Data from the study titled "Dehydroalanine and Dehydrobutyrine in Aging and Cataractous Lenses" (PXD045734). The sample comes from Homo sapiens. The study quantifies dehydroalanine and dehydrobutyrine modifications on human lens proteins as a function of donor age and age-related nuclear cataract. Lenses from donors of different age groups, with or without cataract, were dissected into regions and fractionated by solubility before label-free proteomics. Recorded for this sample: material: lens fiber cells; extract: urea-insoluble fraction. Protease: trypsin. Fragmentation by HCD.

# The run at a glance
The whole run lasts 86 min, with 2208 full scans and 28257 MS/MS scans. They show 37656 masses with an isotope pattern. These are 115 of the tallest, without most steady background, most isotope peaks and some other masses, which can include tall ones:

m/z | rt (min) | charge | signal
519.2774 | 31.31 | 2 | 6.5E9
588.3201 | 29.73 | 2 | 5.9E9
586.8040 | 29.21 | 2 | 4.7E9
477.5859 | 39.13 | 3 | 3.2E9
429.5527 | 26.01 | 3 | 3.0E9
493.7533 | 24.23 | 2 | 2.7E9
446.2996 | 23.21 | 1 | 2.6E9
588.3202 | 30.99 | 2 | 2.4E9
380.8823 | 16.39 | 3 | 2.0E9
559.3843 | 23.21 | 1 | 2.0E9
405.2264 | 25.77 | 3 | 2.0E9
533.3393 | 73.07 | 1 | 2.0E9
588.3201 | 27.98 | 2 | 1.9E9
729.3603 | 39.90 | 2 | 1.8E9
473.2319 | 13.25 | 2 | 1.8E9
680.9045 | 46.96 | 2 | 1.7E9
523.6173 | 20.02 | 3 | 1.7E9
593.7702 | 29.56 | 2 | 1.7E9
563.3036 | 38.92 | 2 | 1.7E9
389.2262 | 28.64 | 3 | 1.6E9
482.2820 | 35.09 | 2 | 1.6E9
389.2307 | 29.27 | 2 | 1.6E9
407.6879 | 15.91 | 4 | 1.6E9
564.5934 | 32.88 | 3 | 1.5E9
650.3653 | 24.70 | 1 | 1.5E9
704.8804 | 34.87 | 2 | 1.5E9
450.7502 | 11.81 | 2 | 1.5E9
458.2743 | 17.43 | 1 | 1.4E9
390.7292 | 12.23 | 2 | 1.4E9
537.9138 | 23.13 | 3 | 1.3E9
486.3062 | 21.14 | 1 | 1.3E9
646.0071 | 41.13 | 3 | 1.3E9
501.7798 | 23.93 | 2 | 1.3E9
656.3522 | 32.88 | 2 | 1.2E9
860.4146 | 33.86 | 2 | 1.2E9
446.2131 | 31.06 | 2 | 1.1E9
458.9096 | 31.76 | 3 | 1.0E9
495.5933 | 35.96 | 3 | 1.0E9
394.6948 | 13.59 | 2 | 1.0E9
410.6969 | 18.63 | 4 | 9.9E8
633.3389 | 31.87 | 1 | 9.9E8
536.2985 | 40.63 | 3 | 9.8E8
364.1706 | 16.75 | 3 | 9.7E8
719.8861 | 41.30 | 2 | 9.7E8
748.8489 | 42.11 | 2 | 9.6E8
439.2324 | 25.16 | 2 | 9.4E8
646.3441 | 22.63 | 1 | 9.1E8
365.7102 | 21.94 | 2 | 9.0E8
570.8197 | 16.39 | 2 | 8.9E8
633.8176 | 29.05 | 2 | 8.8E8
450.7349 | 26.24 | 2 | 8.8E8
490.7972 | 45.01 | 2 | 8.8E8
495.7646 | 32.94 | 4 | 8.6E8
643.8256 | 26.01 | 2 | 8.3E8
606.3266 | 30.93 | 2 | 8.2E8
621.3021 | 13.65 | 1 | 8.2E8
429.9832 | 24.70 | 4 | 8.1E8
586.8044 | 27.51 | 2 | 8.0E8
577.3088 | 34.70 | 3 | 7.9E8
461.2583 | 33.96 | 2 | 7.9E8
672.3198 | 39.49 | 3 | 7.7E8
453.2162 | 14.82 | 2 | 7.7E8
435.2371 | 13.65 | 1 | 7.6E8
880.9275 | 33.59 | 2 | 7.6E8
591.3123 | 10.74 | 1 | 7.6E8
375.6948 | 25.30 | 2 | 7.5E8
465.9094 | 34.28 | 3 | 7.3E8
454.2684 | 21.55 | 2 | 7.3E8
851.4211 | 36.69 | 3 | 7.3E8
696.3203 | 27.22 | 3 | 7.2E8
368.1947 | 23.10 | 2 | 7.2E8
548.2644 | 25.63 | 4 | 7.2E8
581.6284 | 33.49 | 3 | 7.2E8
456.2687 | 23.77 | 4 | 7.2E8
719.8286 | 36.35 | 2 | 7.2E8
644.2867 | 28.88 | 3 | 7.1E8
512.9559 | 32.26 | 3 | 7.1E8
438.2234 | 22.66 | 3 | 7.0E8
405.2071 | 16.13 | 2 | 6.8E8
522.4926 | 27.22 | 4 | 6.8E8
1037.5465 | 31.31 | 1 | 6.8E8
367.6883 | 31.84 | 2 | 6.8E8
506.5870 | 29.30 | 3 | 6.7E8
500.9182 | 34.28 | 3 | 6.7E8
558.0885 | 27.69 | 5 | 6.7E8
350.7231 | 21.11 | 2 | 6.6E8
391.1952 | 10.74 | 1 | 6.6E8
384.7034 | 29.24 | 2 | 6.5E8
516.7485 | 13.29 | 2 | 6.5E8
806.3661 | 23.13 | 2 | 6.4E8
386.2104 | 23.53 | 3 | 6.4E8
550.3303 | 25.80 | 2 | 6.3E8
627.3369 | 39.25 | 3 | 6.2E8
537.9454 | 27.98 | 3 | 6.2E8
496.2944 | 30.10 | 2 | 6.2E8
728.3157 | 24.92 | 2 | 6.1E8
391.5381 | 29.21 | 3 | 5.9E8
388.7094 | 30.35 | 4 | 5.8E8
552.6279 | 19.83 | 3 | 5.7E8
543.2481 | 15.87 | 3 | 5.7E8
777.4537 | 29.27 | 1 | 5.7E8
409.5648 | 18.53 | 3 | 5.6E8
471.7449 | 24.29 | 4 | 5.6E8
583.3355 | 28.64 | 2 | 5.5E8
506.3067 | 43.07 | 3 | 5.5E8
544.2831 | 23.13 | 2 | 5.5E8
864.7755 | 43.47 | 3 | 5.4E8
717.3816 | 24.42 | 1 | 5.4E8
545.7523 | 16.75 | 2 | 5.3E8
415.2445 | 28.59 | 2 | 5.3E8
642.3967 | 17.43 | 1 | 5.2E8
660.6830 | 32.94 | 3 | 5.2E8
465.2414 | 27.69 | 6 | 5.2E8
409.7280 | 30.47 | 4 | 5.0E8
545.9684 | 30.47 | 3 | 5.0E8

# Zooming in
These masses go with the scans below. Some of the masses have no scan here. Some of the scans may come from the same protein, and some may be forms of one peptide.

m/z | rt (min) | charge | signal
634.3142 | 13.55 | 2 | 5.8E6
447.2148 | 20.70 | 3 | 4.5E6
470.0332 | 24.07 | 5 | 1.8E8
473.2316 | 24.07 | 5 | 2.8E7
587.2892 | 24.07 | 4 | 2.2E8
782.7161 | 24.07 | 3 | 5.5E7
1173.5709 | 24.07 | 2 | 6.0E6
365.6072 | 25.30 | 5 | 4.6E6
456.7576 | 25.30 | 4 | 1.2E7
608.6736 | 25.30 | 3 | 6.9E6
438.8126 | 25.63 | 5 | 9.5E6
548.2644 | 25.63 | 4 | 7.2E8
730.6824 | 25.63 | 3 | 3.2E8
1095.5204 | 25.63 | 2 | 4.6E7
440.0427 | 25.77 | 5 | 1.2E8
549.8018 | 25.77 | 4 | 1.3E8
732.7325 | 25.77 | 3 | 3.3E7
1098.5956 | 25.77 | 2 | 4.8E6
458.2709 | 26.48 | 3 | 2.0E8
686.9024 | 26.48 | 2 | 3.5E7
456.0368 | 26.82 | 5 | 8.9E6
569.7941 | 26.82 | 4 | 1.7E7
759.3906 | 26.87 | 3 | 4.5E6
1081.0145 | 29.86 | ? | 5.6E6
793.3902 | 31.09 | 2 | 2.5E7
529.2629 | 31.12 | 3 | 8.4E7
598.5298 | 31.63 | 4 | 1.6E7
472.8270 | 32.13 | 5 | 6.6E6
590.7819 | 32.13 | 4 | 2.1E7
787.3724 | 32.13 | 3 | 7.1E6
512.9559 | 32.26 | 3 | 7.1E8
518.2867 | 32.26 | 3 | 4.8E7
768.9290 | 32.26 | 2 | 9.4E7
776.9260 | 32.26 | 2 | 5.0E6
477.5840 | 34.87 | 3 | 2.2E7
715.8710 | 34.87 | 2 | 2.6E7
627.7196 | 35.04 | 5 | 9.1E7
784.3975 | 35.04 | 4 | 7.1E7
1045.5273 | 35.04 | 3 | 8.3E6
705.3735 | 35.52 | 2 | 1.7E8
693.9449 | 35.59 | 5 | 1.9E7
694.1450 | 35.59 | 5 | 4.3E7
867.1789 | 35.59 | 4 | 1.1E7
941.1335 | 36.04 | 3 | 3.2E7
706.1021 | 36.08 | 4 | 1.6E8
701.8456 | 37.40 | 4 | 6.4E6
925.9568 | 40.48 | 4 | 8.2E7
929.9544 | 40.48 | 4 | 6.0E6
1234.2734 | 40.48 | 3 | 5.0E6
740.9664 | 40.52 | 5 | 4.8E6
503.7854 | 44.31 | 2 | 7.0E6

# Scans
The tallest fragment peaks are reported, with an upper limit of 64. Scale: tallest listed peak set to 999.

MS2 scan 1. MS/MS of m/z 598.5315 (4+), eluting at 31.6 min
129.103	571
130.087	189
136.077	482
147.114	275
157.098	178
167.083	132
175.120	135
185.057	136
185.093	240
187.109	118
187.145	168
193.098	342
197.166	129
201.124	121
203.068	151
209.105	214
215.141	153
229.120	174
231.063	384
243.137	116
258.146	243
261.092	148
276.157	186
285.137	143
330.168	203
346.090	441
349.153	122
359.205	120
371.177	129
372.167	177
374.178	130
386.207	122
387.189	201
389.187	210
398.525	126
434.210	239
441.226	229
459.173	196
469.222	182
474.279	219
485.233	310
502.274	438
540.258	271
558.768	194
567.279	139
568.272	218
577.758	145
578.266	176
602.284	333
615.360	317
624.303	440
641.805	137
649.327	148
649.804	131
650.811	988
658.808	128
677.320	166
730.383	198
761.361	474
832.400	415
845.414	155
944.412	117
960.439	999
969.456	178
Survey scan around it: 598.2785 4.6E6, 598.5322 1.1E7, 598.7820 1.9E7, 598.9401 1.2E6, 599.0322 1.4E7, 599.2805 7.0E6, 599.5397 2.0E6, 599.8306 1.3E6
Putative peptide: no peptide assigned

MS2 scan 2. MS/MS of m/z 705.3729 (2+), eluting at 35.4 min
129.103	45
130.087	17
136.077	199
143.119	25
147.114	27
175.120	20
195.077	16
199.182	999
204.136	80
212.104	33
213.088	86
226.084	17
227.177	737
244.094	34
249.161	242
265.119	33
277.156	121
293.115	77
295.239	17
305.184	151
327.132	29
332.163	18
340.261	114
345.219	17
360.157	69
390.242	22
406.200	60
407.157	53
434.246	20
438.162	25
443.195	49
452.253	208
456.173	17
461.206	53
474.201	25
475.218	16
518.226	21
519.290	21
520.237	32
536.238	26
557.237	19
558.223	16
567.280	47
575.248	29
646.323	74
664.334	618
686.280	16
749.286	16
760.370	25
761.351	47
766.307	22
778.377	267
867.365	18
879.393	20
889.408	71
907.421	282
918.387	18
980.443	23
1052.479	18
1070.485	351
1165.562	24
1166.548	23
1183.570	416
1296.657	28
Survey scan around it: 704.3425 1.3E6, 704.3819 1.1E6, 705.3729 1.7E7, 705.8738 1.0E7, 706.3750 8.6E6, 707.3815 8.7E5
Putative peptide: IILYENPN(deam)FTGK
Probability: 99%
Peak labels: 129.103 = y1-H2O, 130.087 = y1-NH3, 136.077 = imm. Y, 147.114 = y1, 199.182 = a2, 204.136 = y2, 212.104 = internal NP, 213.088 = internal PN(deam), 226.084 = internal EN-H2O, 227.177 = b2, 244.094 = internal EN, 249.161 = internal LY-CO, 265.119 = internal YE-CO, 277.156 = internal LY, 293.115 = internal YE, 305.184 = y3, 327.132 = internal NPN(deam), 340.261 = b3, 360.157 = internal PN(deam)F, 390.242 = internal ILY, 406.200 = internal LYE, 407.157 = internal YEN, 434.246 = y4-H2O, 452.253 = y4, 456.173 = internal ENPN(deam), 461.206 = internal PN(deam)FT, 474.201 = internal NPN(deam)F, 518.226 = internal PN(deam)FTG, 567.280 = y5, 646.323 = y6-H2O, 664.334 = y6, 760.370 = y7-H2O, 761.351 = y7-NH3, 778.377 = y7, 889.408 = y8-H2O, 907.421 = y8, 1052.479 = y9-H2O, 1070.485 = y9, 1165.562 = y10-H2O, 1166.548 = y10-NH3, 1183.570 = y10, 1296.657 = y11

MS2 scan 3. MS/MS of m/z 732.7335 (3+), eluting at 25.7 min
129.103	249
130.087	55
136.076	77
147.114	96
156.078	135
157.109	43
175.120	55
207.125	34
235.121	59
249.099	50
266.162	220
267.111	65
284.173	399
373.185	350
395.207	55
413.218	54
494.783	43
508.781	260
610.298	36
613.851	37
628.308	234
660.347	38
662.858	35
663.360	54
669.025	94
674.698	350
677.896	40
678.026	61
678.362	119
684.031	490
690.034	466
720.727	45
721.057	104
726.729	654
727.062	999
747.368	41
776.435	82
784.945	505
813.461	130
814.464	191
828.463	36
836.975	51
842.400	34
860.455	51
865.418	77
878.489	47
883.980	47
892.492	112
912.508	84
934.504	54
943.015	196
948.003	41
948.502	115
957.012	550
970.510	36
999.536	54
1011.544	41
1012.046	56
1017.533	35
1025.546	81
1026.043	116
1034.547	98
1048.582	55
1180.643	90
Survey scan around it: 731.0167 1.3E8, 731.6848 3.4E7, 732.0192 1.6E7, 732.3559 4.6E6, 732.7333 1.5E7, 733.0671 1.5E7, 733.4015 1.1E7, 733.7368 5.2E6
Putative peptide: RTDSLSSLRPIKVDSQEHK
Probability: 99%
Peak labels: 129.103 = y1-H2O, 130.087 = y1-NH3, 147.114 = y1, 249.099 = internal EH-H2O, 266.162 = y2-H2O, 267.111 = internal EH, 284.173 = y2, 373.185 = b3, 395.207 = y3-H2O, 413.218 = y3, 508.781 = b9 2+, 610.298 = y5-H2O, 613.851 = b11 2+, 628.308 = y5, 677.896 = b12 2+, 726.729 = prec-H2O 3+, 727.062 = prec-NH3 3+, 747.368 = b7, 776.435 = b14-NH3 2+, 784.945 = b14 2+, 828.463 = b15 2+, 842.400 = y7, 860.455 = b8, 883.980 = b16-NH3 2+, 892.492 = b16 2+, 912.508 = y16 2+, 948.003 = b17-H2O 2+, 948.502 = b17-NH3 2+, 957.012 = b17 2+, 970.510 = y8, 999.536 = b9-NH3, 1011.544 = y18-H2O 2+, 1012.046 = y18-H2O 2+ M+1, 1025.546 = b18 2+, 1026.043 = b18 2+ M+1, 1180.643 = y10

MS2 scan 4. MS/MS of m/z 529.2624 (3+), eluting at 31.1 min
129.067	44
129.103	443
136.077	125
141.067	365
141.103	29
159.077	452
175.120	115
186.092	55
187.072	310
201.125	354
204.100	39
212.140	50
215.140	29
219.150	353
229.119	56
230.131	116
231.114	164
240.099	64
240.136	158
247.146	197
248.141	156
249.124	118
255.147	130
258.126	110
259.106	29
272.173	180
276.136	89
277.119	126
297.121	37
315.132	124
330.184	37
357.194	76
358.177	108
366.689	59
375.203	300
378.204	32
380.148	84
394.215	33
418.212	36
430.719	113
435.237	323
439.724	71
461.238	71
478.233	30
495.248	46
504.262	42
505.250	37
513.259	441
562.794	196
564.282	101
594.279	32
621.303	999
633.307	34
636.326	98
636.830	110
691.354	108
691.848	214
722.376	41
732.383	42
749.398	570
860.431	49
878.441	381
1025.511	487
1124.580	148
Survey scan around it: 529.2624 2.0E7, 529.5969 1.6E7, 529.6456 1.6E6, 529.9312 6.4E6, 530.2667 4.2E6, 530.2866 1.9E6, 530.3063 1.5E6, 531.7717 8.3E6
Putative peptide: GEQFVFEKGEYPR
Probability: 99%
Peak labels: 136.077 = imm. Y, 159.077 = a2, 175.120 = y1, 187.072 = b2, 219.150 = internal FV-CO, 247.146 = internal FV, 248.141 = internal QF-CO, 249.124 = internal FE-CO, 255.147 = y2-NH3, 272.173 = y2, 276.136 = internal QF, 277.119 = internal FE, 297.121 = b3-H2O, 315.132 = b3, 366.689 = y6-NH3 2+, 375.203 = y6 2+, 394.215 = internal FVF, 418.212 = y3-NH3, 430.719 = y7-H2O 2+, 435.237 = y3, 439.724 = y7 2+, 478.233 = internal KGEY, 513.259 = y8 2+, 562.794 = y9 2+, 564.282 = y4, 621.303 = y5, 636.326 = y10 2+, 636.830 = y10 2+ M+1, 691.354 = y11-H2O 2+, 691.848 = y11-NH3 2+, 749.398 = y6, 860.431 = y7-H2O, 878.441 = y7, 1025.511 = y8, 1124.580 = y9

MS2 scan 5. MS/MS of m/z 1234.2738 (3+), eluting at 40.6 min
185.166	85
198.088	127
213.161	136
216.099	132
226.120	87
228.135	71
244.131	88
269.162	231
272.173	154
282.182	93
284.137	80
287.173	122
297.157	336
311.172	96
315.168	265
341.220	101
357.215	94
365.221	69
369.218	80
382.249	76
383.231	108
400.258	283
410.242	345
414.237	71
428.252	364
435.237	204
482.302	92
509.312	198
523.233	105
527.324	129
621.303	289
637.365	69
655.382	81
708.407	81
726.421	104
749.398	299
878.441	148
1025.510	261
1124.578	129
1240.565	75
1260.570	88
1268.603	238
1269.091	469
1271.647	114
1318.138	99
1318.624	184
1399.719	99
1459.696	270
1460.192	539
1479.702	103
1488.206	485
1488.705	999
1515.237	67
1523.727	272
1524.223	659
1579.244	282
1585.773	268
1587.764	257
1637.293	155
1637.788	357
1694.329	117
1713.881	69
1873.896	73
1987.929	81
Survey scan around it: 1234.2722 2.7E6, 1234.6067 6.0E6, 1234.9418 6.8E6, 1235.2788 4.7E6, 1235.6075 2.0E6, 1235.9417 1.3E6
Against scan 4, the neutral mass is about 2115.03 Da heavier. Shared peaks include that scan's y2, y3, y5, y6, y7, y8 and y9.
Putative peptide: AGSVLVQAGPWVGYEQANC(cam)KGEQFVFEKGEYPR
Probability: 99%
Peak labels: 185.166 = internal VL-CO, 198.088 = b3-H2O, 213.161 = internal VL, 216.099 = b3, 226.120 = internal AGP, 228.135 = internal VQ, 244.131 = internal GSV, 272.173 = y2, 287.173 = a4, 297.157 = b4-H2O, 315.168 = b4, 341.220 = internal LVQ, 357.215 = internal GSVL, 400.258 = a5, 410.242 = b5-H2O, 428.252 = b5, 435.237 = y3, 509.312 = b6-H2O, 527.324 = b6, 621.303 = y5, 637.365 = b7-H2O, 655.382 = b7, 708.407 = b8-H2O, 726.421 = b8, 749.398 = y6, 878.441 = y7, 1025.510 = y8, 1124.578 = y9, 1268.603 = y21 2+, 1271.647 = y10, 1318.138 = y22 2+, 1399.719 = y11, 1459.696 = y24 2+, 1460.192 = y24 2+ M+1, 1479.702 = y25-NH3 2+, 1488.206 = y25 2+, 1488.705 = y25 2+ M+1, 1523.727 = y26 2+, 1524.223 = y26 2+ M+1, 1579.244 = y27-NH3 2+, 1585.773 = y13, 1587.764 = y27 2+, 1637.293 = y28 2+, 1637.788 = y28 2+ M+1, 1713.881 = b17, 1873.896 = y15, 1987.929 = b19

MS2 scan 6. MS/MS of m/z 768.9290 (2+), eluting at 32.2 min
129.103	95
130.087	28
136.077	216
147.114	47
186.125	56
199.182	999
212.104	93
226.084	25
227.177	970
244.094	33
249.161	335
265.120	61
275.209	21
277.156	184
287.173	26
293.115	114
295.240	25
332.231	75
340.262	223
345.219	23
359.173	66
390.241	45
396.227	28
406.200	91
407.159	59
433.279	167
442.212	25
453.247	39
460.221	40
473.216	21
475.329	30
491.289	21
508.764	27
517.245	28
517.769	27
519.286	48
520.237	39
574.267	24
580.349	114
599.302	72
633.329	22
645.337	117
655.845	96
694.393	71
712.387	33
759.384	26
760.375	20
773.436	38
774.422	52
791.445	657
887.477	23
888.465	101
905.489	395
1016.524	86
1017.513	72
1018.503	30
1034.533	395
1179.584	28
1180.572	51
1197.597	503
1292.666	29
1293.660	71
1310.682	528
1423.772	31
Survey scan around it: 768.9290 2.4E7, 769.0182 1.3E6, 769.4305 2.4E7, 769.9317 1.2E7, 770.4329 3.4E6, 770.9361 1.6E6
Relative to scan 2, the neutral mass is about 127.11 Da heavier. Shared peaks include that scan's b2, b3 and y1. Shifted by that mass: that scan's y5 to 694.393 (y6 here), y6 to 791.445 (y7 here), y7 to 905.489 (y8 here), y8 to 1034.533 (y9 here), y9 to 1197.597 (y10 here).
Putative peptide: IILYENPNFTGKK
Probability: 99%
Peak labels: 129.103 = y1-H2O, 130.087 = y1-NH3, 136.077 = imm. Y, 147.114 = y1, 186.125 = internal GK, 199.182 = a2, 212.104 = internal NP, 226.084 = internal EN-H2O, 227.177 = b2, 244.094 = internal EN, 249.161 = internal LY-CO, 265.120 = internal YE-CO, 275.209 = y2, 277.156 = internal LY, 287.173 = internal TGK, 293.115 = internal YE, 332.231 = y3, 340.262 = b3, 359.173 = internal PNF, 390.241 = internal ILY, 396.227 = y7 2+, 406.200 = internal LYE, 407.159 = internal YEN, 433.279 = y4, 453.247 = y8 2+, 460.221 = internal PNFT, 473.216 = internal NPNF, 508.764 = y9-H2O 2+, 517.245 = internal PNFTG, 517.769 = y9 2+, 519.286 = internal ILYE, 580.349 = y5, 599.302 = y10 2+, 645.337 = internal PNFTGK, 655.845 = y11 2+, 694.393 = y6, 712.387 = y12 2+, 773.436 = y7-H2O, 774.422 = y7-NH3, 791.445 = y7, 887.477 = y8-H2O, 888.465 = y8-NH3, 905.489 = y8, 1016.524 = y9-H2O, 1017.513 = y9-NH3, 1034.533 = y9, 1179.584 = y10-H2O, 1180.572 = y10-NH3, 1197.597 = y10, 1292.666 = y11-H2O, 1293.660 = y11-NH3, 1310.682 = y11, 1423.772 = y12

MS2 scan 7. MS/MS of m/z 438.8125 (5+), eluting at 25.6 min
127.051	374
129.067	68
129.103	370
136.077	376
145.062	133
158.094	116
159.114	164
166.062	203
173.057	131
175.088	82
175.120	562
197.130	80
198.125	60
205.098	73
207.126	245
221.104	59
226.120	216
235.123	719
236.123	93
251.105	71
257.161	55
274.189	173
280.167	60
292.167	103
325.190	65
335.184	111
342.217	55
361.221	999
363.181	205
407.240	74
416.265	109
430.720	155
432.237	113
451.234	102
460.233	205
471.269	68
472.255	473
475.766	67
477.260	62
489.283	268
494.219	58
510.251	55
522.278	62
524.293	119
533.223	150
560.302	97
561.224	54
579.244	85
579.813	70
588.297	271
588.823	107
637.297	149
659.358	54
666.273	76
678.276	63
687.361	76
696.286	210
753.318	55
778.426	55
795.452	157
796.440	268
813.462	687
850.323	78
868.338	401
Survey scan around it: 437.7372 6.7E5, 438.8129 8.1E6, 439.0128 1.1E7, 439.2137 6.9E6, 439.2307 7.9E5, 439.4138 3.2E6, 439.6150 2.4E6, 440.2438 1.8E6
Putative peptide: GDYKDSSDFGAPHPQVQSVR
Probability: 99%
Peak labels: 129.067 = internal GA, 136.077 = imm. Y, 145.062 = a2, 158.094 = y1-NH3, 173.057 = b2, 175.120 = y1, 198.125 = internal PQ-CO, 205.098 = internal FG, 207.126 = internal PH-CO, 226.120 = internal PQ, 235.123 = internal PH, 257.161 = y2-NH3, 274.189 = y2, 292.167 = internal YK, 325.190 = internal PQV, 361.221 = y3, 363.181 = internal HPQ, 407.240 = y7 2+, 460.233 = internal PHPQ, 471.269 = y4-H2O, 472.255 = y4-NH3, 475.766 = y8 2+, 489.283 = y4, 524.293 = y9 2+, 579.244 = b5, 579.813 = y11-NH3 2+, 666.273 = b6, 687.361 = internal PHPQVQ, 753.318 = b7, 795.452 = y7-H2O, 796.440 = y7-NH3, 813.462 = y7, 850.323 = b8-H2O, 868.338 = b8

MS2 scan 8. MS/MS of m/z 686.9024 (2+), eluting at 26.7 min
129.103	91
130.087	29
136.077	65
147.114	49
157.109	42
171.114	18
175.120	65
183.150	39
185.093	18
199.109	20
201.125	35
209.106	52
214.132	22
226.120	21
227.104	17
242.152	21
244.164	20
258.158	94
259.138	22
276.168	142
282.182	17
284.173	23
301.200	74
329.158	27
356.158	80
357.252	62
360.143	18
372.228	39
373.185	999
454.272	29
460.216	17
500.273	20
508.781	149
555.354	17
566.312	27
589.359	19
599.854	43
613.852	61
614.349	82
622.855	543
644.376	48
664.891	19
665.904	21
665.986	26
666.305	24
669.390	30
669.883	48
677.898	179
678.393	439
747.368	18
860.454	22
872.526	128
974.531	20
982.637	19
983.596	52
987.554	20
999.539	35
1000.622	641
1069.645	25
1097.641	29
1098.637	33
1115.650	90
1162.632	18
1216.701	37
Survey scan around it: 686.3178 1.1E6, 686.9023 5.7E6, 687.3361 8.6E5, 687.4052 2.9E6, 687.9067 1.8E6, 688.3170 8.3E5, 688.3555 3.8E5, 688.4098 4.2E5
Against scan 3, the neutral mass is about 823.39 Da lighter. Shared peaks include scan 3's b3, b7, b8, b9 2+, b11 2+ and y1. Shifted by that mass: that scan's y10 to 357.252 (y3 here).
Putative peptide: RTDSLSSLRPIK
Probability: 99%
Peak labels: 129.103 = y1-H2O, 130.087 = y1-NH3, 147.114 = y1, 201.125 = internal SL, 258.158 = b2, 356.158 = b3-NH3, 357.252 = y3, 373.185 = b3, 460.216 = b4, 500.273 = b9-NH3 2+, 508.781 = b9 2+, 613.852 = b11 2+, 614.349 = b11 2+ M+1, 677.898 = prec-H2O 2+, 678.393 = prec-NH3 2+, 747.368 = b7, 860.454 = b8, 983.596 = y9-NH3, 1000.622 = y9, 1097.641 = y10-H2O, 1098.637 = y10-H2O M+1, 1115.650 = y10, 1216.701 = y11

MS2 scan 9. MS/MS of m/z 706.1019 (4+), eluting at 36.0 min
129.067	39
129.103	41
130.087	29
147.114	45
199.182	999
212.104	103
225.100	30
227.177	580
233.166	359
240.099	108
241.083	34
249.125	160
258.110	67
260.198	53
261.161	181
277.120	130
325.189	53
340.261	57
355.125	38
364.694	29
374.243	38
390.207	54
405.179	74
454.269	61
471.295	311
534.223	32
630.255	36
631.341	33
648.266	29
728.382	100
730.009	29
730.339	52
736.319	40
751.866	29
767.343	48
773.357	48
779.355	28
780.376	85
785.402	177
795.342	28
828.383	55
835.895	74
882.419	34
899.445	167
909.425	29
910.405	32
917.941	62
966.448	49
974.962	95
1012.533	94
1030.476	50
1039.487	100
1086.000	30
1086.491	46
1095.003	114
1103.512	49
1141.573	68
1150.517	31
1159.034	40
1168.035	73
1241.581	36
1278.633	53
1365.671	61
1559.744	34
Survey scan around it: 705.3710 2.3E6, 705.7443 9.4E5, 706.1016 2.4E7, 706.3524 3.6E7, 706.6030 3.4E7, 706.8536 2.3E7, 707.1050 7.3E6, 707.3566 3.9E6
Putative peptide: IIIFEQENFQGHSHELNGPC(cam)PNLK
Probability: 99%
Peak labels: 129.103 = y1-H2O, 130.087 = y1-NH3, 147.114 = y1, 199.182 = a2, 212.104 = internal PN, 225.100 = internal HS, 227.177 = b2, 233.166 = internal IF-CO, 240.099 = internal EQ-H2O, 249.125 = internal FE-CO, 258.110 = internal EQ, 260.198 = y2, 261.161 = internal IF, 277.120 = internal FE, 325.189 = internal PNL, 340.261 = b3, 364.694 = y6 2+, 374.243 = y3, 390.207 = internal IFE, 405.179 = internal FEQ, 454.269 = y4-NH3, 471.295 = y4, 534.223 = internal FEQE, 728.382 = y6, 751.866 = y13 2+, 780.376 = y14 2+, 785.402 = y7, 835.895 = y15-NH3 2+, 882.419 = y8-NH3, 899.445 = y8, 909.425 = y16-NH3 2+, 917.941 = y16 2+, 966.448 = y17-NH3 2+, 974.962 = y17 2+, 1012.533 = y9, 1030.476 = y18-H2O 2+, 1039.487 = y18 2+, 1095.003 = y19-NH3 2+, 1103.512 = y19 2+, 1141.573 = y10, 1159.034 = y20-H2O 2+, 1168.035 = y20 2+, 1241.581 = y21 2+, 1278.633 = y11, 1365.671 = y12, 1559.744 = y14

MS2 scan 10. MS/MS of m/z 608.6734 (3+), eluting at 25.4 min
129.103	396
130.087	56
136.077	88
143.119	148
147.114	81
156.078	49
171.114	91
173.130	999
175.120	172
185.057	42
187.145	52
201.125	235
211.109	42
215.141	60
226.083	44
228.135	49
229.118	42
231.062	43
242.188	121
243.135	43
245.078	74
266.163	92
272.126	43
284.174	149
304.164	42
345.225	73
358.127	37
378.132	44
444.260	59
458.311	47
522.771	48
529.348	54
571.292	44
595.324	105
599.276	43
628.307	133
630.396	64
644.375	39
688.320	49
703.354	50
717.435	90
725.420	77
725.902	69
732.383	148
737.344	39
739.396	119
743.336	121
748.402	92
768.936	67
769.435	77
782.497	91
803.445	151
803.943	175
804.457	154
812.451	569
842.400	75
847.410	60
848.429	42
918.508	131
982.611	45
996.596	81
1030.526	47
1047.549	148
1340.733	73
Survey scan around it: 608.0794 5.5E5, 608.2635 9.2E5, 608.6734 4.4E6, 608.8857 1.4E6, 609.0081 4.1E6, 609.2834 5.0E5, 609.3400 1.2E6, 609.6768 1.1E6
Compared with scan 3, the neutral mass is about 372.18 Da lighter. Recurring here: scan 3's y1, y2, y5 and y7.
Putative peptide: SLSSLRPIKVDSQEHK
Probability: 99%
Peak labels: 129.103 = y1-H2O, 130.087 = y1-NH3, 147.114 = y1, 173.130 = a2, 201.125 = b2, 242.188 = internal IK, 266.163 = y2-H2O, 284.174 = y2, 444.260 = internal SSLR, 628.307 = y5, 644.375 = b6, 725.420 = y12 2+, 743.336 = y6, 768.936 = y13 2+, 769.435 = y13 2+ M+1, 803.445 = y14-H2O 2+, 803.943 = y14-NH3 2+, 812.451 = y14 2+, 842.400 = y7, 982.611 = b9

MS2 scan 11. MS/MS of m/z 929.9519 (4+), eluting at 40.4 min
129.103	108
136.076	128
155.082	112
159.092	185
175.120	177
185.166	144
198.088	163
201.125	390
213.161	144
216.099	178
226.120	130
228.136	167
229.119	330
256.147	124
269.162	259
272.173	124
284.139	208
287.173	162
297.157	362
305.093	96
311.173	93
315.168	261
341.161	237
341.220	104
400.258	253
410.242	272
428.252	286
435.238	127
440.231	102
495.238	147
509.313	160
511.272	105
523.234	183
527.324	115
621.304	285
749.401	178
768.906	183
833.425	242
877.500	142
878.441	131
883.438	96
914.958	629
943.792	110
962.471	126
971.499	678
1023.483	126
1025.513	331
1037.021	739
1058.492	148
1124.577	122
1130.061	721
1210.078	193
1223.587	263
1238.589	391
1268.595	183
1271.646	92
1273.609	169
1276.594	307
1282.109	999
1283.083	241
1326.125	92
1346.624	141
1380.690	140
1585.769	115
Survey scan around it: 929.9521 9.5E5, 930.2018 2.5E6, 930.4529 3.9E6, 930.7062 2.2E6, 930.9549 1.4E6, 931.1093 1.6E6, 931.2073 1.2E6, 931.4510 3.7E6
Putative peptide: no confident match

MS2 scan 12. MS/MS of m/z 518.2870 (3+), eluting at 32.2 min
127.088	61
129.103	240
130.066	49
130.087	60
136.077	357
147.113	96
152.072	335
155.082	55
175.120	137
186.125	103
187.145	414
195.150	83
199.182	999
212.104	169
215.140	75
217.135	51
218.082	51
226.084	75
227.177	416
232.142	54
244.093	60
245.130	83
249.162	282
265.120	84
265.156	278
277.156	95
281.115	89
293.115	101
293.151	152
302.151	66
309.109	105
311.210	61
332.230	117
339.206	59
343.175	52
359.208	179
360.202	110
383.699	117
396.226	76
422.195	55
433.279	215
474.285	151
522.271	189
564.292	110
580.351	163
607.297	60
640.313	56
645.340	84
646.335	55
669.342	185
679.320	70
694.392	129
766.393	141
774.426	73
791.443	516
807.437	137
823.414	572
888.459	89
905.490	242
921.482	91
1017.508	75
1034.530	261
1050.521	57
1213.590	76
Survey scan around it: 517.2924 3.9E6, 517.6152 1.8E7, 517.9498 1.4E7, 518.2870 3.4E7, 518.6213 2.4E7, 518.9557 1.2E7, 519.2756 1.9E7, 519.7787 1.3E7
Putative peptide: unidentified

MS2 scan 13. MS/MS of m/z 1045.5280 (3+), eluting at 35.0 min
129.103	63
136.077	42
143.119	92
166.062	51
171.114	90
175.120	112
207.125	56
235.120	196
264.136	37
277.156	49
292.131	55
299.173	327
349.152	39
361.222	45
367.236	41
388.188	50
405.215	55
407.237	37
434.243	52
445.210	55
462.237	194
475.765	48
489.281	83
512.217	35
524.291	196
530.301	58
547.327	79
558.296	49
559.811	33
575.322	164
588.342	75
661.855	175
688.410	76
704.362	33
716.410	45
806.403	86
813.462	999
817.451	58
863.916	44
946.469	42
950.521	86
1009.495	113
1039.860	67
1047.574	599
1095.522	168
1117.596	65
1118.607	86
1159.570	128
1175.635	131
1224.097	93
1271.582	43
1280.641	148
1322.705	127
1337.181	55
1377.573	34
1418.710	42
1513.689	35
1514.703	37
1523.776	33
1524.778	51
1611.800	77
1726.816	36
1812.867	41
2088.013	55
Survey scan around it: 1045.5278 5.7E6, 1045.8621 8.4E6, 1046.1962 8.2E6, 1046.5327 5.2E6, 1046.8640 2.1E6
Relative to scan 7, the neutral mass is about 944.54 Da heavier. Shared peaks include scan 7's y1, y3, y4, y7, y7 2+, y8 2+ and y9 2+. Moved by the same mass: that scan's b2 to 1117.596 (b10 here), b5 to 1523.776 (b13 here), b8 to 1812.867 (b16 here).
Putative peptide: GLQYLLEKGDYKDSSDFGAPHPQVQSVR
Probability: 99%
Peak labels: 136.077 = imm. Y, 143.119 = a2, 171.114 = b2, 175.120 = y1, 207.125 = internal PH-CO, 235.120 = internal PH, 264.136 = internal QY-CO, 277.156 = internal YL, 292.131 = internal QY, 299.173 = b3, 361.222 = y3, 405.215 = internal LQY, 407.237 = y7 2+, 434.243 = a4, 445.210 = b4-NH3, 462.237 = b4, 475.765 = y8 2+, 489.281 = y4, 524.291 = y9 2+, 547.327 = a5, 558.296 = b5-NH3, 559.811 = y10 2+, 575.322 = b5, 661.855 = y12 2+, 688.410 = b6, 716.410 = y6, 806.403 = y15 2+, 813.462 = y7, 817.451 = b7, 863.916 = y16 2+, 950.521 = y8, 1009.495 = y18 2+, 1039.860 = prec-NH3 3+, 1047.574 = y9, 1095.522 = y20 2+, 1117.596 = b10, 1118.607 = y10, 1159.570 = y21 2+, 1175.635 = y11, 1224.097 = y22 2+, 1322.705 = y12, 1337.181 = y24 2+, 1418.710 = y25 2+, 1523.776 = b13, 1524.778 = y14, 1611.800 = y15, 1726.816 = y16, 1812.867 = b16, 2088.013 = b19

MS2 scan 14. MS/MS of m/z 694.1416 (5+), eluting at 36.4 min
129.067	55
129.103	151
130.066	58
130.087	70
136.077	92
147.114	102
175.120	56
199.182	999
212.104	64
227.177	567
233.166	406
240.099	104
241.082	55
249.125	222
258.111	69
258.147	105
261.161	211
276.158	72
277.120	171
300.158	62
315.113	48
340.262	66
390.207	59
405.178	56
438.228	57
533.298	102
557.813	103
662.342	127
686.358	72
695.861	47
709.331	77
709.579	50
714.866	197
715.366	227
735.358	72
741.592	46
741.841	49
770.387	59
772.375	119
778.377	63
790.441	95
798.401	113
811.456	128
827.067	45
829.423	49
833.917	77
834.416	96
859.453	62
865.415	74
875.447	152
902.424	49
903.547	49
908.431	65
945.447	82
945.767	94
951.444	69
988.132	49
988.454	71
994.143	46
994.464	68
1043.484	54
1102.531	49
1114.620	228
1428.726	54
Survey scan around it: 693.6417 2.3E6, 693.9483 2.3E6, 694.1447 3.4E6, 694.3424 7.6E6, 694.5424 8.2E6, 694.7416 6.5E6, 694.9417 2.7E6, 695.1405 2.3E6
Putative peptide: IIIFEQEN(deam)FQGHSHELN(deam)GPC(cam)PNLKETGVEK
Probability: 45%
Could also be: IIIFEQ(deam)ENFQGHSHELN(deam)GPC(cam)PNLKETGVEK (25%); IIIFEQENFQ(deam)GHSHELN(deam)GPC(cam)PNLKETGVEK (20%); IIIFEQENFQGHSHELN(deam)GPC(cam)PNLKETGVEK via the M+1 peak (5%)
Peak labels for the leading candidate: 129.103 = y1-H2O, 130.087 = y1-NH3, 147.114 = y1, 199.182 = a2, 212.104 = internal PN, 227.177 = b2, 233.166 = internal IF-CO, 240.099 = internal EQ-H2O, 249.125 = internal FE-CO, 258.111 = internal EQ, 258.147 = y2-H2O, 261.161 = internal IF, 276.158 = y2, 277.120 = internal FE, 315.113 = internal GPC(cam), 340.262 = b3, 390.207 = internal IFE, 405.178 = internal FEQ, 533.298 = y5, 557.813 = y10 2+, 662.342 = y6, 686.358 = y12 2+, 714.866 = y13 2+, 715.366 = y13 2+ M+1, 735.358 = y20 3+, 772.375 = y14 2+, 790.441 = y7, 827.067 = y22 3+, 865.415 = y23 3+, 908.431 = y24 3+, 1102.531 = y20 2+, 1114.620 = y10, 1428.726 = y13

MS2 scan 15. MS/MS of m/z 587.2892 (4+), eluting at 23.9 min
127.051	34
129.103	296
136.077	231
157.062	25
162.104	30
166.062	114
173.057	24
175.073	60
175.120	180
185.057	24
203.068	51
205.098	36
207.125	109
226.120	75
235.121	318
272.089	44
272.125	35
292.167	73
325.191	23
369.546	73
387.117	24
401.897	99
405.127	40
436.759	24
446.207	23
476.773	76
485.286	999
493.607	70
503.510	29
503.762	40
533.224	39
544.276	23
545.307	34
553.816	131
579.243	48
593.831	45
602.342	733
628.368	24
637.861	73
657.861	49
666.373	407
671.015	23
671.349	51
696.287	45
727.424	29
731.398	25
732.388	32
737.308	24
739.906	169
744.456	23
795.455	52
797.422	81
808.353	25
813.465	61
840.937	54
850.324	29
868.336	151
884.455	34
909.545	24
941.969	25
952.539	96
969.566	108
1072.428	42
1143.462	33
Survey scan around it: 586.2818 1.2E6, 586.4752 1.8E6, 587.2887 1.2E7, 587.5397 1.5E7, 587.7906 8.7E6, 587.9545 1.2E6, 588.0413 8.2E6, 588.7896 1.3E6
Relative to scan 7, the neutral mass is about 156.10 Da heavier. The peaks in common include scan 7's b2, b5, b8 and y1. Moved by the same mass, divided by the ion's charge: that scan's y7 to 969.566 (y8 here), y7 2+ to 485.286 (y8 2+ here), y8 2+ to 553.816 (y9 2+ here), y9 2+ to 602.342 (y10 2+ here).
Putative peptide: GDYKDSSDFGAPHPQVQSVRR
Probability: 99%
Peak labels: 136.077 = imm. Y, 157.062 = internal SS-H2O, 173.057 = b2, 175.073 = internal SS, 175.120 = y1, 185.057 = internal DS-H2O, 203.068 = internal DS, 205.098 = internal FG, 207.125 = internal PH-CO, 226.120 = internal PQ, 235.121 = internal PH, 292.167 = internal YK, 325.191 = internal PQV, 369.546 = y9 3+, 401.897 = y10 3+, 405.127 = internal DSSD, 436.759 = y7 2+, 446.207 = b4-H2O, 476.773 = y8-NH3 2+, 485.286 = y8 2+, 493.607 = y13 3+, 503.510 = y18 4+, 503.762 = y18 4+ M+1, 544.276 = y19 4+, 545.307 = y9-NH3 2+, 553.816 = y9 2+, 579.243 = b5, 593.831 = y10-NH3 2+, 602.342 = y10 2+, 637.861 = y11 2+, 657.861 = y12-NH3 2+, 666.373 = y12 2+, 671.015 = y18 3+, 671.349 = y18 3+ M+1, 727.424 = y6-NH3, 731.398 = y13-NH3 2+, 739.906 = y13 2+, 744.456 = y6, 797.422 = y14 2+, 840.937 = y15 2+, 850.324 = b8-H2O, 868.336 = b8, 884.455 = y16 2+, 941.969 = y17 2+, 952.539 = y8-NH3, 969.566 = y8, 1072.428 = b10, 1143.462 = b11

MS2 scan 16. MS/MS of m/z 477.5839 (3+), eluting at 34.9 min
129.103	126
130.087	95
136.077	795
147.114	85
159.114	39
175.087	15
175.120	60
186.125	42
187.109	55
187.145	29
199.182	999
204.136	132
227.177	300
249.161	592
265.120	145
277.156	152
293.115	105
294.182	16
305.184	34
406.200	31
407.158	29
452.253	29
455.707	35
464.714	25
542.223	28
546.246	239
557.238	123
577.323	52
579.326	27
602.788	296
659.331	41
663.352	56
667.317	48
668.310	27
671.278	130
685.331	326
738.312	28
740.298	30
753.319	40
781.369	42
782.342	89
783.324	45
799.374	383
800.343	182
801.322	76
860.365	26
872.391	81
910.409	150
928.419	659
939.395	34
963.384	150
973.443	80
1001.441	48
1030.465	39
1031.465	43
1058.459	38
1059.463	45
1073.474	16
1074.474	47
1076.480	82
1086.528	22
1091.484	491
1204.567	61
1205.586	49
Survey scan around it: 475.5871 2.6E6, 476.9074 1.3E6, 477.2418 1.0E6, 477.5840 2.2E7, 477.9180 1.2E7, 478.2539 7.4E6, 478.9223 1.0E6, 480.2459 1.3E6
Against scan 2, the neutral mass is about 21.00 Da heavier. Recurring here: that scan's b2, y1, y2, y3 and y4. Shifted by that mass: scan 2's y8 to 928.419, y9 to 1091.484, y10 to 1204.567.
Putative peptide: IILYENPNFTGK and a sodium ion in place of a proton (+21.982 Da), position not fixed by the fragments
Probability: 90%
Peak labels: 129.103 = y1-H2O, 130.087 = y1-NH3, 136.077 = imm. Y, 147.114 = y1, 186.125 = y2-H2O, 187.109 = y2-NH3, 199.182 = a2, 204.136 = y2, 227.177 = b2, 249.161 = internal LY-CO, 277.156 = internal LY, 305.184 = y3, 452.253 = y4, 455.707 = y8-H2O 2+, 464.714 = y8 2+, 542.223 = internal LYE(na)N, 546.246 = y9 2+, 602.788 = y10 2+, 659.331 = y11 2+, 663.352 = y6, 910.409 = y8-H2O, 928.419 = y8, 1073.474 = y9-H2O, 1091.484 = y9, 1204.567 = y10

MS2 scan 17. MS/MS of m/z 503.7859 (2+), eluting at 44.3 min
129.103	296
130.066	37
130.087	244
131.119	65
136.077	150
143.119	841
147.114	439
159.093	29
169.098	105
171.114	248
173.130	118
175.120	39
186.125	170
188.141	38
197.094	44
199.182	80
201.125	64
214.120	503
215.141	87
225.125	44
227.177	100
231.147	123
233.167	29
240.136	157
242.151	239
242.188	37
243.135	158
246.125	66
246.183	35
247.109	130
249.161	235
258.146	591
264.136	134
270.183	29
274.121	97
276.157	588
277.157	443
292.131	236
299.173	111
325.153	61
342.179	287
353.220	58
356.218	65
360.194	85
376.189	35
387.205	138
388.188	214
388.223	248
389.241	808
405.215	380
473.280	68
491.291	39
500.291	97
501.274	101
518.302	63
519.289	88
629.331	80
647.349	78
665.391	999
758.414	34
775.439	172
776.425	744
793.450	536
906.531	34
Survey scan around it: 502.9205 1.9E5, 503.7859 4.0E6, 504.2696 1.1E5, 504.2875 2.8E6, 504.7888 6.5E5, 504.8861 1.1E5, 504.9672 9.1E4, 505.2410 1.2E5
Putative peptide: (carb)-GLQYLLEK
Probability: 85%
Could also be: other (15%)
Peak labels: 129.103 = y1-H2O, 130.087 = y1-NH3, 136.077 = imm. Y, 147.114 = y1, 186.125 = a2, 199.182 = internal LL-CO, 214.120 = b2, 215.141 = internal LE-CO, 225.125 = internal LE-H2O, 227.177 = internal LL, 242.151 = internal LQ, 243.135 = internal LE, 249.161 = internal YL-CO, 258.146 = y2-H2O, 264.136 = internal QY-CO, 276.157 = y2, 277.157 = internal YL, 292.131 = internal QY, 325.153 = b3-NH3, 342.179 = b3, 356.218 = internal LLE, 388.223 = y6-H2O 2+, 389.241 = y3, 405.215 = internal LQY, 518.302 = internal LQYL, 665.391 = y5, 775.439 = y6-H2O, 776.425 = y6-NH3, 793.450 = y6, 906.531 = y7

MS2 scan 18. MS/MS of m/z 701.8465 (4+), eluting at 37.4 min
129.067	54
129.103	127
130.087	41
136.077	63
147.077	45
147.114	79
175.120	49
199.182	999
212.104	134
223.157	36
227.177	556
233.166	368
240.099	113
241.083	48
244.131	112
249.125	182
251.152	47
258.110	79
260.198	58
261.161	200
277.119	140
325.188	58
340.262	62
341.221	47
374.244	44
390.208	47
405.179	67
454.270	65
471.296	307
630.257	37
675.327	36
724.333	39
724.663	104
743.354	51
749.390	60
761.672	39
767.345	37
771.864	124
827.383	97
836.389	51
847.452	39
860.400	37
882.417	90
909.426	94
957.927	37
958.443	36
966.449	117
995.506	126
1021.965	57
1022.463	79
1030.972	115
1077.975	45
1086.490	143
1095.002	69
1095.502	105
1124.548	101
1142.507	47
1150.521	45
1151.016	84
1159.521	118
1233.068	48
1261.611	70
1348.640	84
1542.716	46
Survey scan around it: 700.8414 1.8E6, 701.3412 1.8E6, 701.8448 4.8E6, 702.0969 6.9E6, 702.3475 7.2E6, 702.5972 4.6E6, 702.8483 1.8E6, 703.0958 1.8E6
Compared with scan 9, this peptide measures about 17.02 Da lighter. Recurring here: scan 9's b2, b3, y1, y2, y3 and y4. Moved by the same mass: scan 9's y8 to 882.417, y9 to 995.506, y10 to 1124.548, y11 to 1261.611, y12 to 1348.640.
Putative peptide: IIIFEQENFQGHSHELN(-nh3)GPC(cam)PNLK
Probability: 70%
Could also be: other (30%)
Peak labels: 129.103 = y1-H2O, 130.087 = y1-NH3, 147.114 = y1, 199.182 = a2, 212.104 = internal PN, 227.177 = b2, 233.166 = internal IF-CO, 240.099 = internal EQ-H2O, 249.125 = internal FE-CO, 258.110 = internal EQ, 260.198 = y2, 261.161 = internal IF, 277.119 = internal FE, 325.188 = internal PNL, 340.262 = b3, 374.244 = y3, 405.179 = internal FEQ, 454.270 = y4-NH3, 471.296 = y4, 743.354 = y13 2+, 771.864 = y14 2+, 827.383 = y15-NH3 2+, 882.417 = y8, 909.426 = y16 2+, 966.449 = y17 2+, 995.506 = y9, 1021.965 = y18-H2O 2+, 1022.463 = y18-NH3 2+, 1030.972 = y18 2+, 1086.490 = y19-NH3 2+, 1095.002 = y19 2+, 1095.502 = y19 2+ M+1, 1124.548 = y10, 1150.521 = y20-H2O 2+, 1151.016 = y20-NH3 2+, 1159.521 = y20 2+, 1233.068 = y21 2+, 1261.611 = y11, 1348.640 = y12, 1542.716 = y14

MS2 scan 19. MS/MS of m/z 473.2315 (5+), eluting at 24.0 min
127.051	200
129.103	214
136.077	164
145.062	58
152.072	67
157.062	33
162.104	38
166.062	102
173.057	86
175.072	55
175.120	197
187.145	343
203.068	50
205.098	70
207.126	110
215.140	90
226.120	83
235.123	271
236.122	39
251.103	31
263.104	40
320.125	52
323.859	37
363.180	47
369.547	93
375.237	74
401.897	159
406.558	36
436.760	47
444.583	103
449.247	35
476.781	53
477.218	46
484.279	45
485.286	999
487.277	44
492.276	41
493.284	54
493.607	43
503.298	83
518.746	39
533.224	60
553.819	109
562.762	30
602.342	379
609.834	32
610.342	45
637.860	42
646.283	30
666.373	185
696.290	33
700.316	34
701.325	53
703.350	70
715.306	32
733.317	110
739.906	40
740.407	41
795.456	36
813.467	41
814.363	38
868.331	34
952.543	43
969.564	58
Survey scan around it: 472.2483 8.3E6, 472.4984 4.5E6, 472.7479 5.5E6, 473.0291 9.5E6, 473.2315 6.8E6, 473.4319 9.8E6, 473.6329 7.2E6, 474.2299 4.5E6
Putative peptide: unknown

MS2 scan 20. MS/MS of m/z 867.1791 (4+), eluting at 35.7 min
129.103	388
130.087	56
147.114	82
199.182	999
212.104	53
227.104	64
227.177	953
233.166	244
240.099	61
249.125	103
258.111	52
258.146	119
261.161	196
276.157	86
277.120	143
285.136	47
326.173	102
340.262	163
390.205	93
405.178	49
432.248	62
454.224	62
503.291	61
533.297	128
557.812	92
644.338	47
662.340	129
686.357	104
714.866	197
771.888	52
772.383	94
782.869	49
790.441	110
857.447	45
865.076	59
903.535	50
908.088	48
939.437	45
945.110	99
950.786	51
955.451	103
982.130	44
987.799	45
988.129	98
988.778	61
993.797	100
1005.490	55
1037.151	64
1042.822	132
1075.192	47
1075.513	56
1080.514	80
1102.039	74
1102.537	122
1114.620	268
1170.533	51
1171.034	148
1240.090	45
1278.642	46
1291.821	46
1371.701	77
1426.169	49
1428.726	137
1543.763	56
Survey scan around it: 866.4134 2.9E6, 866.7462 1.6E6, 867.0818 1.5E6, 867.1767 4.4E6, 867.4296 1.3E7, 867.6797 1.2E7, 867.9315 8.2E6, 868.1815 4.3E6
Compared with scan 9, this peptide measures about 644.31 Da heavier. Shared peaks include scan 9's b2, b3 and y1. Moved by the same mass, divided by the ion's charge: that scan's y14 2+ to 1102.537 (y20 2+ here), y16 2+ to 1240.090 (y22 2+ here).
Putative peptide: IIIFEQENFQGHSHELN(deam)GPC(cam)PNLKETGVEK
Probability: 98%
Peak labels: 129.103 = y1-H2O, 130.087 = y1-NH3, 147.114 = y1, 199.182 = a2, 212.104 = internal PN, 227.177 = b2, 233.166 = internal IF-CO, 240.099 = internal EQ-H2O, 249.125 = internal FE-CO, 258.111 = internal EQ, 258.146 = y2-H2O, 261.161 = internal IF, 276.157 = y2, 277.120 = internal FE, 340.262 = b3, 390.205 = internal IFE, 405.178 = internal FEQ, 432.248 = y4, 503.291 = internal IIFE, 533.297 = y5, 557.812 = y10 2+, 662.340 = y6, 686.357 = y12 2+, 714.866 = y13 2+, 772.383 = b13 2+, 790.441 = y7, 865.076 = y23 3+, 908.088 = y24 3+, 950.786 = y25 3+, 993.797 = y26 3+, 1005.490 = y18 2+, 1042.822 = y27 3+, 1080.514 = y28 3+, 1102.537 = y20 2+, 1114.620 = y10, 1240.090 = y22 2+, 1371.701 = y12, 1428.726 = y13, 1543.763 = b13

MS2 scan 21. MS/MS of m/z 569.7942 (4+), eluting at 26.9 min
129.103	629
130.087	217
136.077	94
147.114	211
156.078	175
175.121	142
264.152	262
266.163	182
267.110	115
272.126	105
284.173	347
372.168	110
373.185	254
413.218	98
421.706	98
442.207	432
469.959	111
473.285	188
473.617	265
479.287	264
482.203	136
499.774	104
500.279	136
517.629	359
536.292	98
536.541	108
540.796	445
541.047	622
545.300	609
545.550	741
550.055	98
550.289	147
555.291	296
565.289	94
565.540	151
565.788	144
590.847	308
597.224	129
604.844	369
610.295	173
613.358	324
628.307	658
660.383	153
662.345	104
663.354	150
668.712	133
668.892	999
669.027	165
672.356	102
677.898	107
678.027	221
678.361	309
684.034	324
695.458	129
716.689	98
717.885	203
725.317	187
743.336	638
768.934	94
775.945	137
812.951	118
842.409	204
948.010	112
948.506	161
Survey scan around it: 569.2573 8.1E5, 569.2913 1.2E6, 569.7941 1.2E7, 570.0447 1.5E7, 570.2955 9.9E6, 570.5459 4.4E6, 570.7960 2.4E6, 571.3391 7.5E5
Relative to scan 3, this peptide measures about 79.97 Da heavier. Recurring here: scan 3's b3, y1, y2, y3, y5 and y7. Shifted by that mass, divided by the ion's charge: scan 3's b12 2+ to 717.885.
Putative peptide: RTDS(ph)LSSLRPIKVDSQEHK
Probability: 85%
Could also be: RTDSLS(ph)SLRPIKVDSQEHK (10%)
The site of the modification is ambiguous.
Peak labels for the leading candidate: 129.103 = y1-H2O, 130.087 = y1-NH3, 147.114 = y1, 266.163 = y2-H2O, 267.110 = internal EH, 284.173 = y2, 372.168 = y6 2+, 373.185 = b3, 413.218 = y3, 421.706 = y7 2+, 442.207 = b4-H3PO4, 482.203 = internal SQEH, 499.774 = b9-H3PO4 2+, 545.300 = prec-H3PO4 4+, 545.550 = prec-H3PO4 4+ M+1, 550.289 = b14 3+, 555.291 = b5-H3PO4, 565.289 = prec-H2O 4+, 565.540 = prec-NH3 4+, 565.788 = prec-NH3 4+ M+1, 604.844 = b11-H3PO4 2+, 610.295 = y5-H2O, 628.307 = y5, 668.892 = b12-H3PO4 2+, 717.885 = b12 2+, 725.317 = y6-H2O, 743.336 = y6, 768.934 = y13 2+, 775.945 = b14-H3PO4 2+, 842.409 = y7, 948.010 = b17-H3PO4 2+, 948.506 = b17-H3PO4 2+ M+1

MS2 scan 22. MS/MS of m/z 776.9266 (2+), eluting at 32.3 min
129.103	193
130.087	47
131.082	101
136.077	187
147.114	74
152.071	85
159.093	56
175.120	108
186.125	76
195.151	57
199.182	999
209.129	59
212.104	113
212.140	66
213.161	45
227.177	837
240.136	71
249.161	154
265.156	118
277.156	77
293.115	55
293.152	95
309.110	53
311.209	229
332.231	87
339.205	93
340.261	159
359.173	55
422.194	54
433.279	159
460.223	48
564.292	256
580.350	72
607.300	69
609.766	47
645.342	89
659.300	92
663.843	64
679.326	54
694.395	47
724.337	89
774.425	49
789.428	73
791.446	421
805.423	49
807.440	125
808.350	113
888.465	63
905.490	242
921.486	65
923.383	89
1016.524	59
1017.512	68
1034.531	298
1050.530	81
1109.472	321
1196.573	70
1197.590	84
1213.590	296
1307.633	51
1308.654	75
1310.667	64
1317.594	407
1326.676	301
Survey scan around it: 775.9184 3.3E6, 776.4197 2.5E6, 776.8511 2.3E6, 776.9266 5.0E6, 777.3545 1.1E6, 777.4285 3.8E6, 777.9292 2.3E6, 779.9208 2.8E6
Putative peptide: unassigned

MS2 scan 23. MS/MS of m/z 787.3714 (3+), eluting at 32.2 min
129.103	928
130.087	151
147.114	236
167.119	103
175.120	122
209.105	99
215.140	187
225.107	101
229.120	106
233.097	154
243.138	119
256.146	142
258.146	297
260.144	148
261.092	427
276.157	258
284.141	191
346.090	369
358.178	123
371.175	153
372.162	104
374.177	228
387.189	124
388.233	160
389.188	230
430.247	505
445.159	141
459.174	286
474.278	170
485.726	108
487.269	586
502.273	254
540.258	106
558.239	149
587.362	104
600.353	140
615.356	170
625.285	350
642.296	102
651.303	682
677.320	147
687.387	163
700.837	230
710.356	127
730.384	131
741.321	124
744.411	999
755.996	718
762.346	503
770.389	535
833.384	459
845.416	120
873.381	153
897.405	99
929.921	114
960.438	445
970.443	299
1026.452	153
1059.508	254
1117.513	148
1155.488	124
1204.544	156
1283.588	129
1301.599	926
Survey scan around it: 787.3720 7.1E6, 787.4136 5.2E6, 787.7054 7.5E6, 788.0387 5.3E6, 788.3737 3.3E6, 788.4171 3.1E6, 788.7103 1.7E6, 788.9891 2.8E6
Putative peptide: KMEIIDDDVPSFHAHGYQ(deam)EK
Probability: 95%
Peak labels: 129.103 = y1-H2O, 130.087 = y1-NH3, 147.114 = y1, 209.105 = internal HA, 215.140 = internal EI-CO, 229.120 = internal ID, 233.097 = internal ME-CO, 243.138 = internal EI, 258.146 = y2-H2O, 260.144 = b2, 261.092 = internal ME, 276.157 = y2, 346.090 = internal DDD, 371.175 = b3-H2O, 372.162 = b3-NH3, 374.177 = internal MEI, 387.189 = y3-H2O, 389.188 = b3, 445.159 = internal DDDV, 459.174 = internal IDDD, 474.278 = a4, 485.726 = y8 2+, 502.273 = b4, 540.258 = internal PSFHA, 587.362 = a5, 615.356 = b5, 625.285 = y5, 642.296 = y11-H2O 2+, 651.303 = y11 2+, 677.320 = internal PSFHAH, 700.837 = y12 2+, 730.384 = b6, 762.346 = y6, 833.384 = y7, 845.416 = b7, 873.381 = y15 2+, 929.921 = y16 2+, 960.438 = b8, 970.443 = y8, 1059.508 = b9, 1117.513 = y9, 1204.544 = y10, 1283.588 = y11-H2O, 1301.599 = y11

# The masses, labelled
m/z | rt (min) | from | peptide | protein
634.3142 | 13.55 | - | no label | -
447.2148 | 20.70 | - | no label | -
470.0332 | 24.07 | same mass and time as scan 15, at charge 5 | GDYKDSSDFGAPHPQVQSVRR | CRYBB2
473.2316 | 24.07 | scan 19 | no label | -
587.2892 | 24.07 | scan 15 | GDYKDSSDFGAPHPQVQSVRR | CRYBB2
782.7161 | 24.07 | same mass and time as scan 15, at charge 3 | GDYKDSSDFGAPHPQVQSVRR | CRYBB2
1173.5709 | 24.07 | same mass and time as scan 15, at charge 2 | GDYKDSSDFGAPHPQVQSVRR | CRYBB2
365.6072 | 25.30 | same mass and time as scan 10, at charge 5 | SLSSLRPIKVDSQEHK | CRYBB2
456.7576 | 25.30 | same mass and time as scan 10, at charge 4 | SLSSLRPIKVDSQEHK | CRYBB2
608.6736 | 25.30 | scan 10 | SLSSLRPIKVDSQEHK | CRYBB2
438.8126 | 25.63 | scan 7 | GDYKDSSDFGAPHPQVQSVR | CRYBB2
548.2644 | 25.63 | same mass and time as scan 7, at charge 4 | GDYKDSSDFGAPHPQVQSVR | CRYBB2
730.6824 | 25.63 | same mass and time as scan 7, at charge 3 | GDYKDSSDFGAPHPQVQSVR | CRYBB2
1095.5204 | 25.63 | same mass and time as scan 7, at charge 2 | GDYKDSSDFGAPHPQVQSVR | CRYBB2
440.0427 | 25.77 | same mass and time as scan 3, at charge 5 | RTDSLSSLRPIKVDSQEHK | CRYBB2
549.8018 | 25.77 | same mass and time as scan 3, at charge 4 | RTDSLSSLRPIKVDSQEHK | CRYBB2
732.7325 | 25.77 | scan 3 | RTDSLSSLRPIKVDSQEHK | CRYBB2
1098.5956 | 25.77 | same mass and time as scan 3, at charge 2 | RTDSLSSLRPIKVDSQEHK | CRYBB2
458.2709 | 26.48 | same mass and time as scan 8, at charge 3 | RTDSLSSLRPIK | CRYBB2
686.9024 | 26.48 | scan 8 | RTDSLSSLRPIK | CRYBB2
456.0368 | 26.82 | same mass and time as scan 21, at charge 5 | RTDS(ph)LSSLRPIKVDSQEHK (site uncertain) | CRYBB2
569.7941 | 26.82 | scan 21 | RTDS(ph)LSSLRPIKVDSQEHK (site uncertain) | CRYBB2
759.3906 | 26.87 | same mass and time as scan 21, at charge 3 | RTDS(ph)LSSLRPIKVDSQEHK (site uncertain) | CRYBB2
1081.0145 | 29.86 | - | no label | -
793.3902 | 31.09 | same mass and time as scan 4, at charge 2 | GEQFVFEKGEYPR | CRYBB2
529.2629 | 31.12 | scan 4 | GEQFVFEKGEYPR | CRYBB2
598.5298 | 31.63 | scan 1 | no label | -
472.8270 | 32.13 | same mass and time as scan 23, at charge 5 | KMEIIDDDVPSFHAHGYQ(deam)EK | CRYBB2
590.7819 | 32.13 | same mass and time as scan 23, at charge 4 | KMEIIDDDVPSFHAHGYQ(deam)EK | CRYBB2
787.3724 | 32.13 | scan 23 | KMEIIDDDVPSFHAHGYQ(deam)EK | CRYBB2
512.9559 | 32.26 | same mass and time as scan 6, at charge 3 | IILYENPNFTGKK | CRYBB2
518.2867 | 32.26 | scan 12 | no label | -
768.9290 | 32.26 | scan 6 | IILYENPNFTGKK | CRYBB2
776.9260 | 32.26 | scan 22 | no label | -
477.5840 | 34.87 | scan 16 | IILYENPNFTGK with a sodium ion in place of a proton (+21.982 Da); the site is not settled | CRYBB2
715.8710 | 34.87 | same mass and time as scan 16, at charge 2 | IILYENPNFTGK with a sodium ion in place of a proton (+21.982 Da); the site is not settled | CRYBB2
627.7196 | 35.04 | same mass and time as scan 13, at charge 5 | GLQYLLEKGDYKDSSDFGAPHPQVQSVR | CRYBB2
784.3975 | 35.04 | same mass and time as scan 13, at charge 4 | GLQYLLEKGDYKDSSDFGAPHPQVQSVR | CRYBB2
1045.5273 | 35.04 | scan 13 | GLQYLLEKGDYKDSSDFGAPHPQVQSVR | CRYBB2
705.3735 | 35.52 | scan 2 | IILYENPN(deam)FTGK | CRYBB2
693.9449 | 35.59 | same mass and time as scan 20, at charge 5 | IIIFEQENFQGHSHELN(deam)GPC(cam)PNLKETGVEK | CRYBB2
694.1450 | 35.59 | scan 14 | IIIFEQEN(deam)FQGHSHELN(deam)GPC(cam)PNLKETGVEK (modification uncertain) | CRYBB2
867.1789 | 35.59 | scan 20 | IIIFEQENFQGHSHELN(deam)GPC(cam)PNLKETGVEK | CRYBB2
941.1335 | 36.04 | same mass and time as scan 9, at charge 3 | IIIFEQENFQGHSHELNGPC(cam)PNLK | CRYBB2
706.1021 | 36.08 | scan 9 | IIIFEQENFQGHSHELNGPC(cam)PNLK | CRYBB2
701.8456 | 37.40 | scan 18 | IIIFEQENFQGHSHELN(-nh3)GPC(cam)PNLK (uncertain) | CRYBB2, if the peptide is right
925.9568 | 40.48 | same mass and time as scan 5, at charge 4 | AGSVLVQAGPWVGYEQANC(cam)KGEQFVFEKGEYPR | CRYBB2
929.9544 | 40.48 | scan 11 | no label | -
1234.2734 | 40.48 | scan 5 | AGSVLVQAGPWVGYEQANC(cam)KGEQFVFEKGEYPR | CRYBB2
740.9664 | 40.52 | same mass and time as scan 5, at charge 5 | AGSVLVQAGPWVGYEQANC(cam)KGEQFVFEKGEYPR | CRYBB2
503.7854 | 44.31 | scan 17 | (carb)-GLQYLLEK | CRYBB2

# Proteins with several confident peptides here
- Scans 2, 3, 4, 5, 6, 7, 8, 9, 10, 13, 14, 15, 16, 17, 20, 21 and 23: 14 peptides of Beta-crystallin B2 (CRYBB2, P43320). These scans cover residues 19-81, 90-140 and 161-189 of its 205 residues. Scan 18 may belong here too.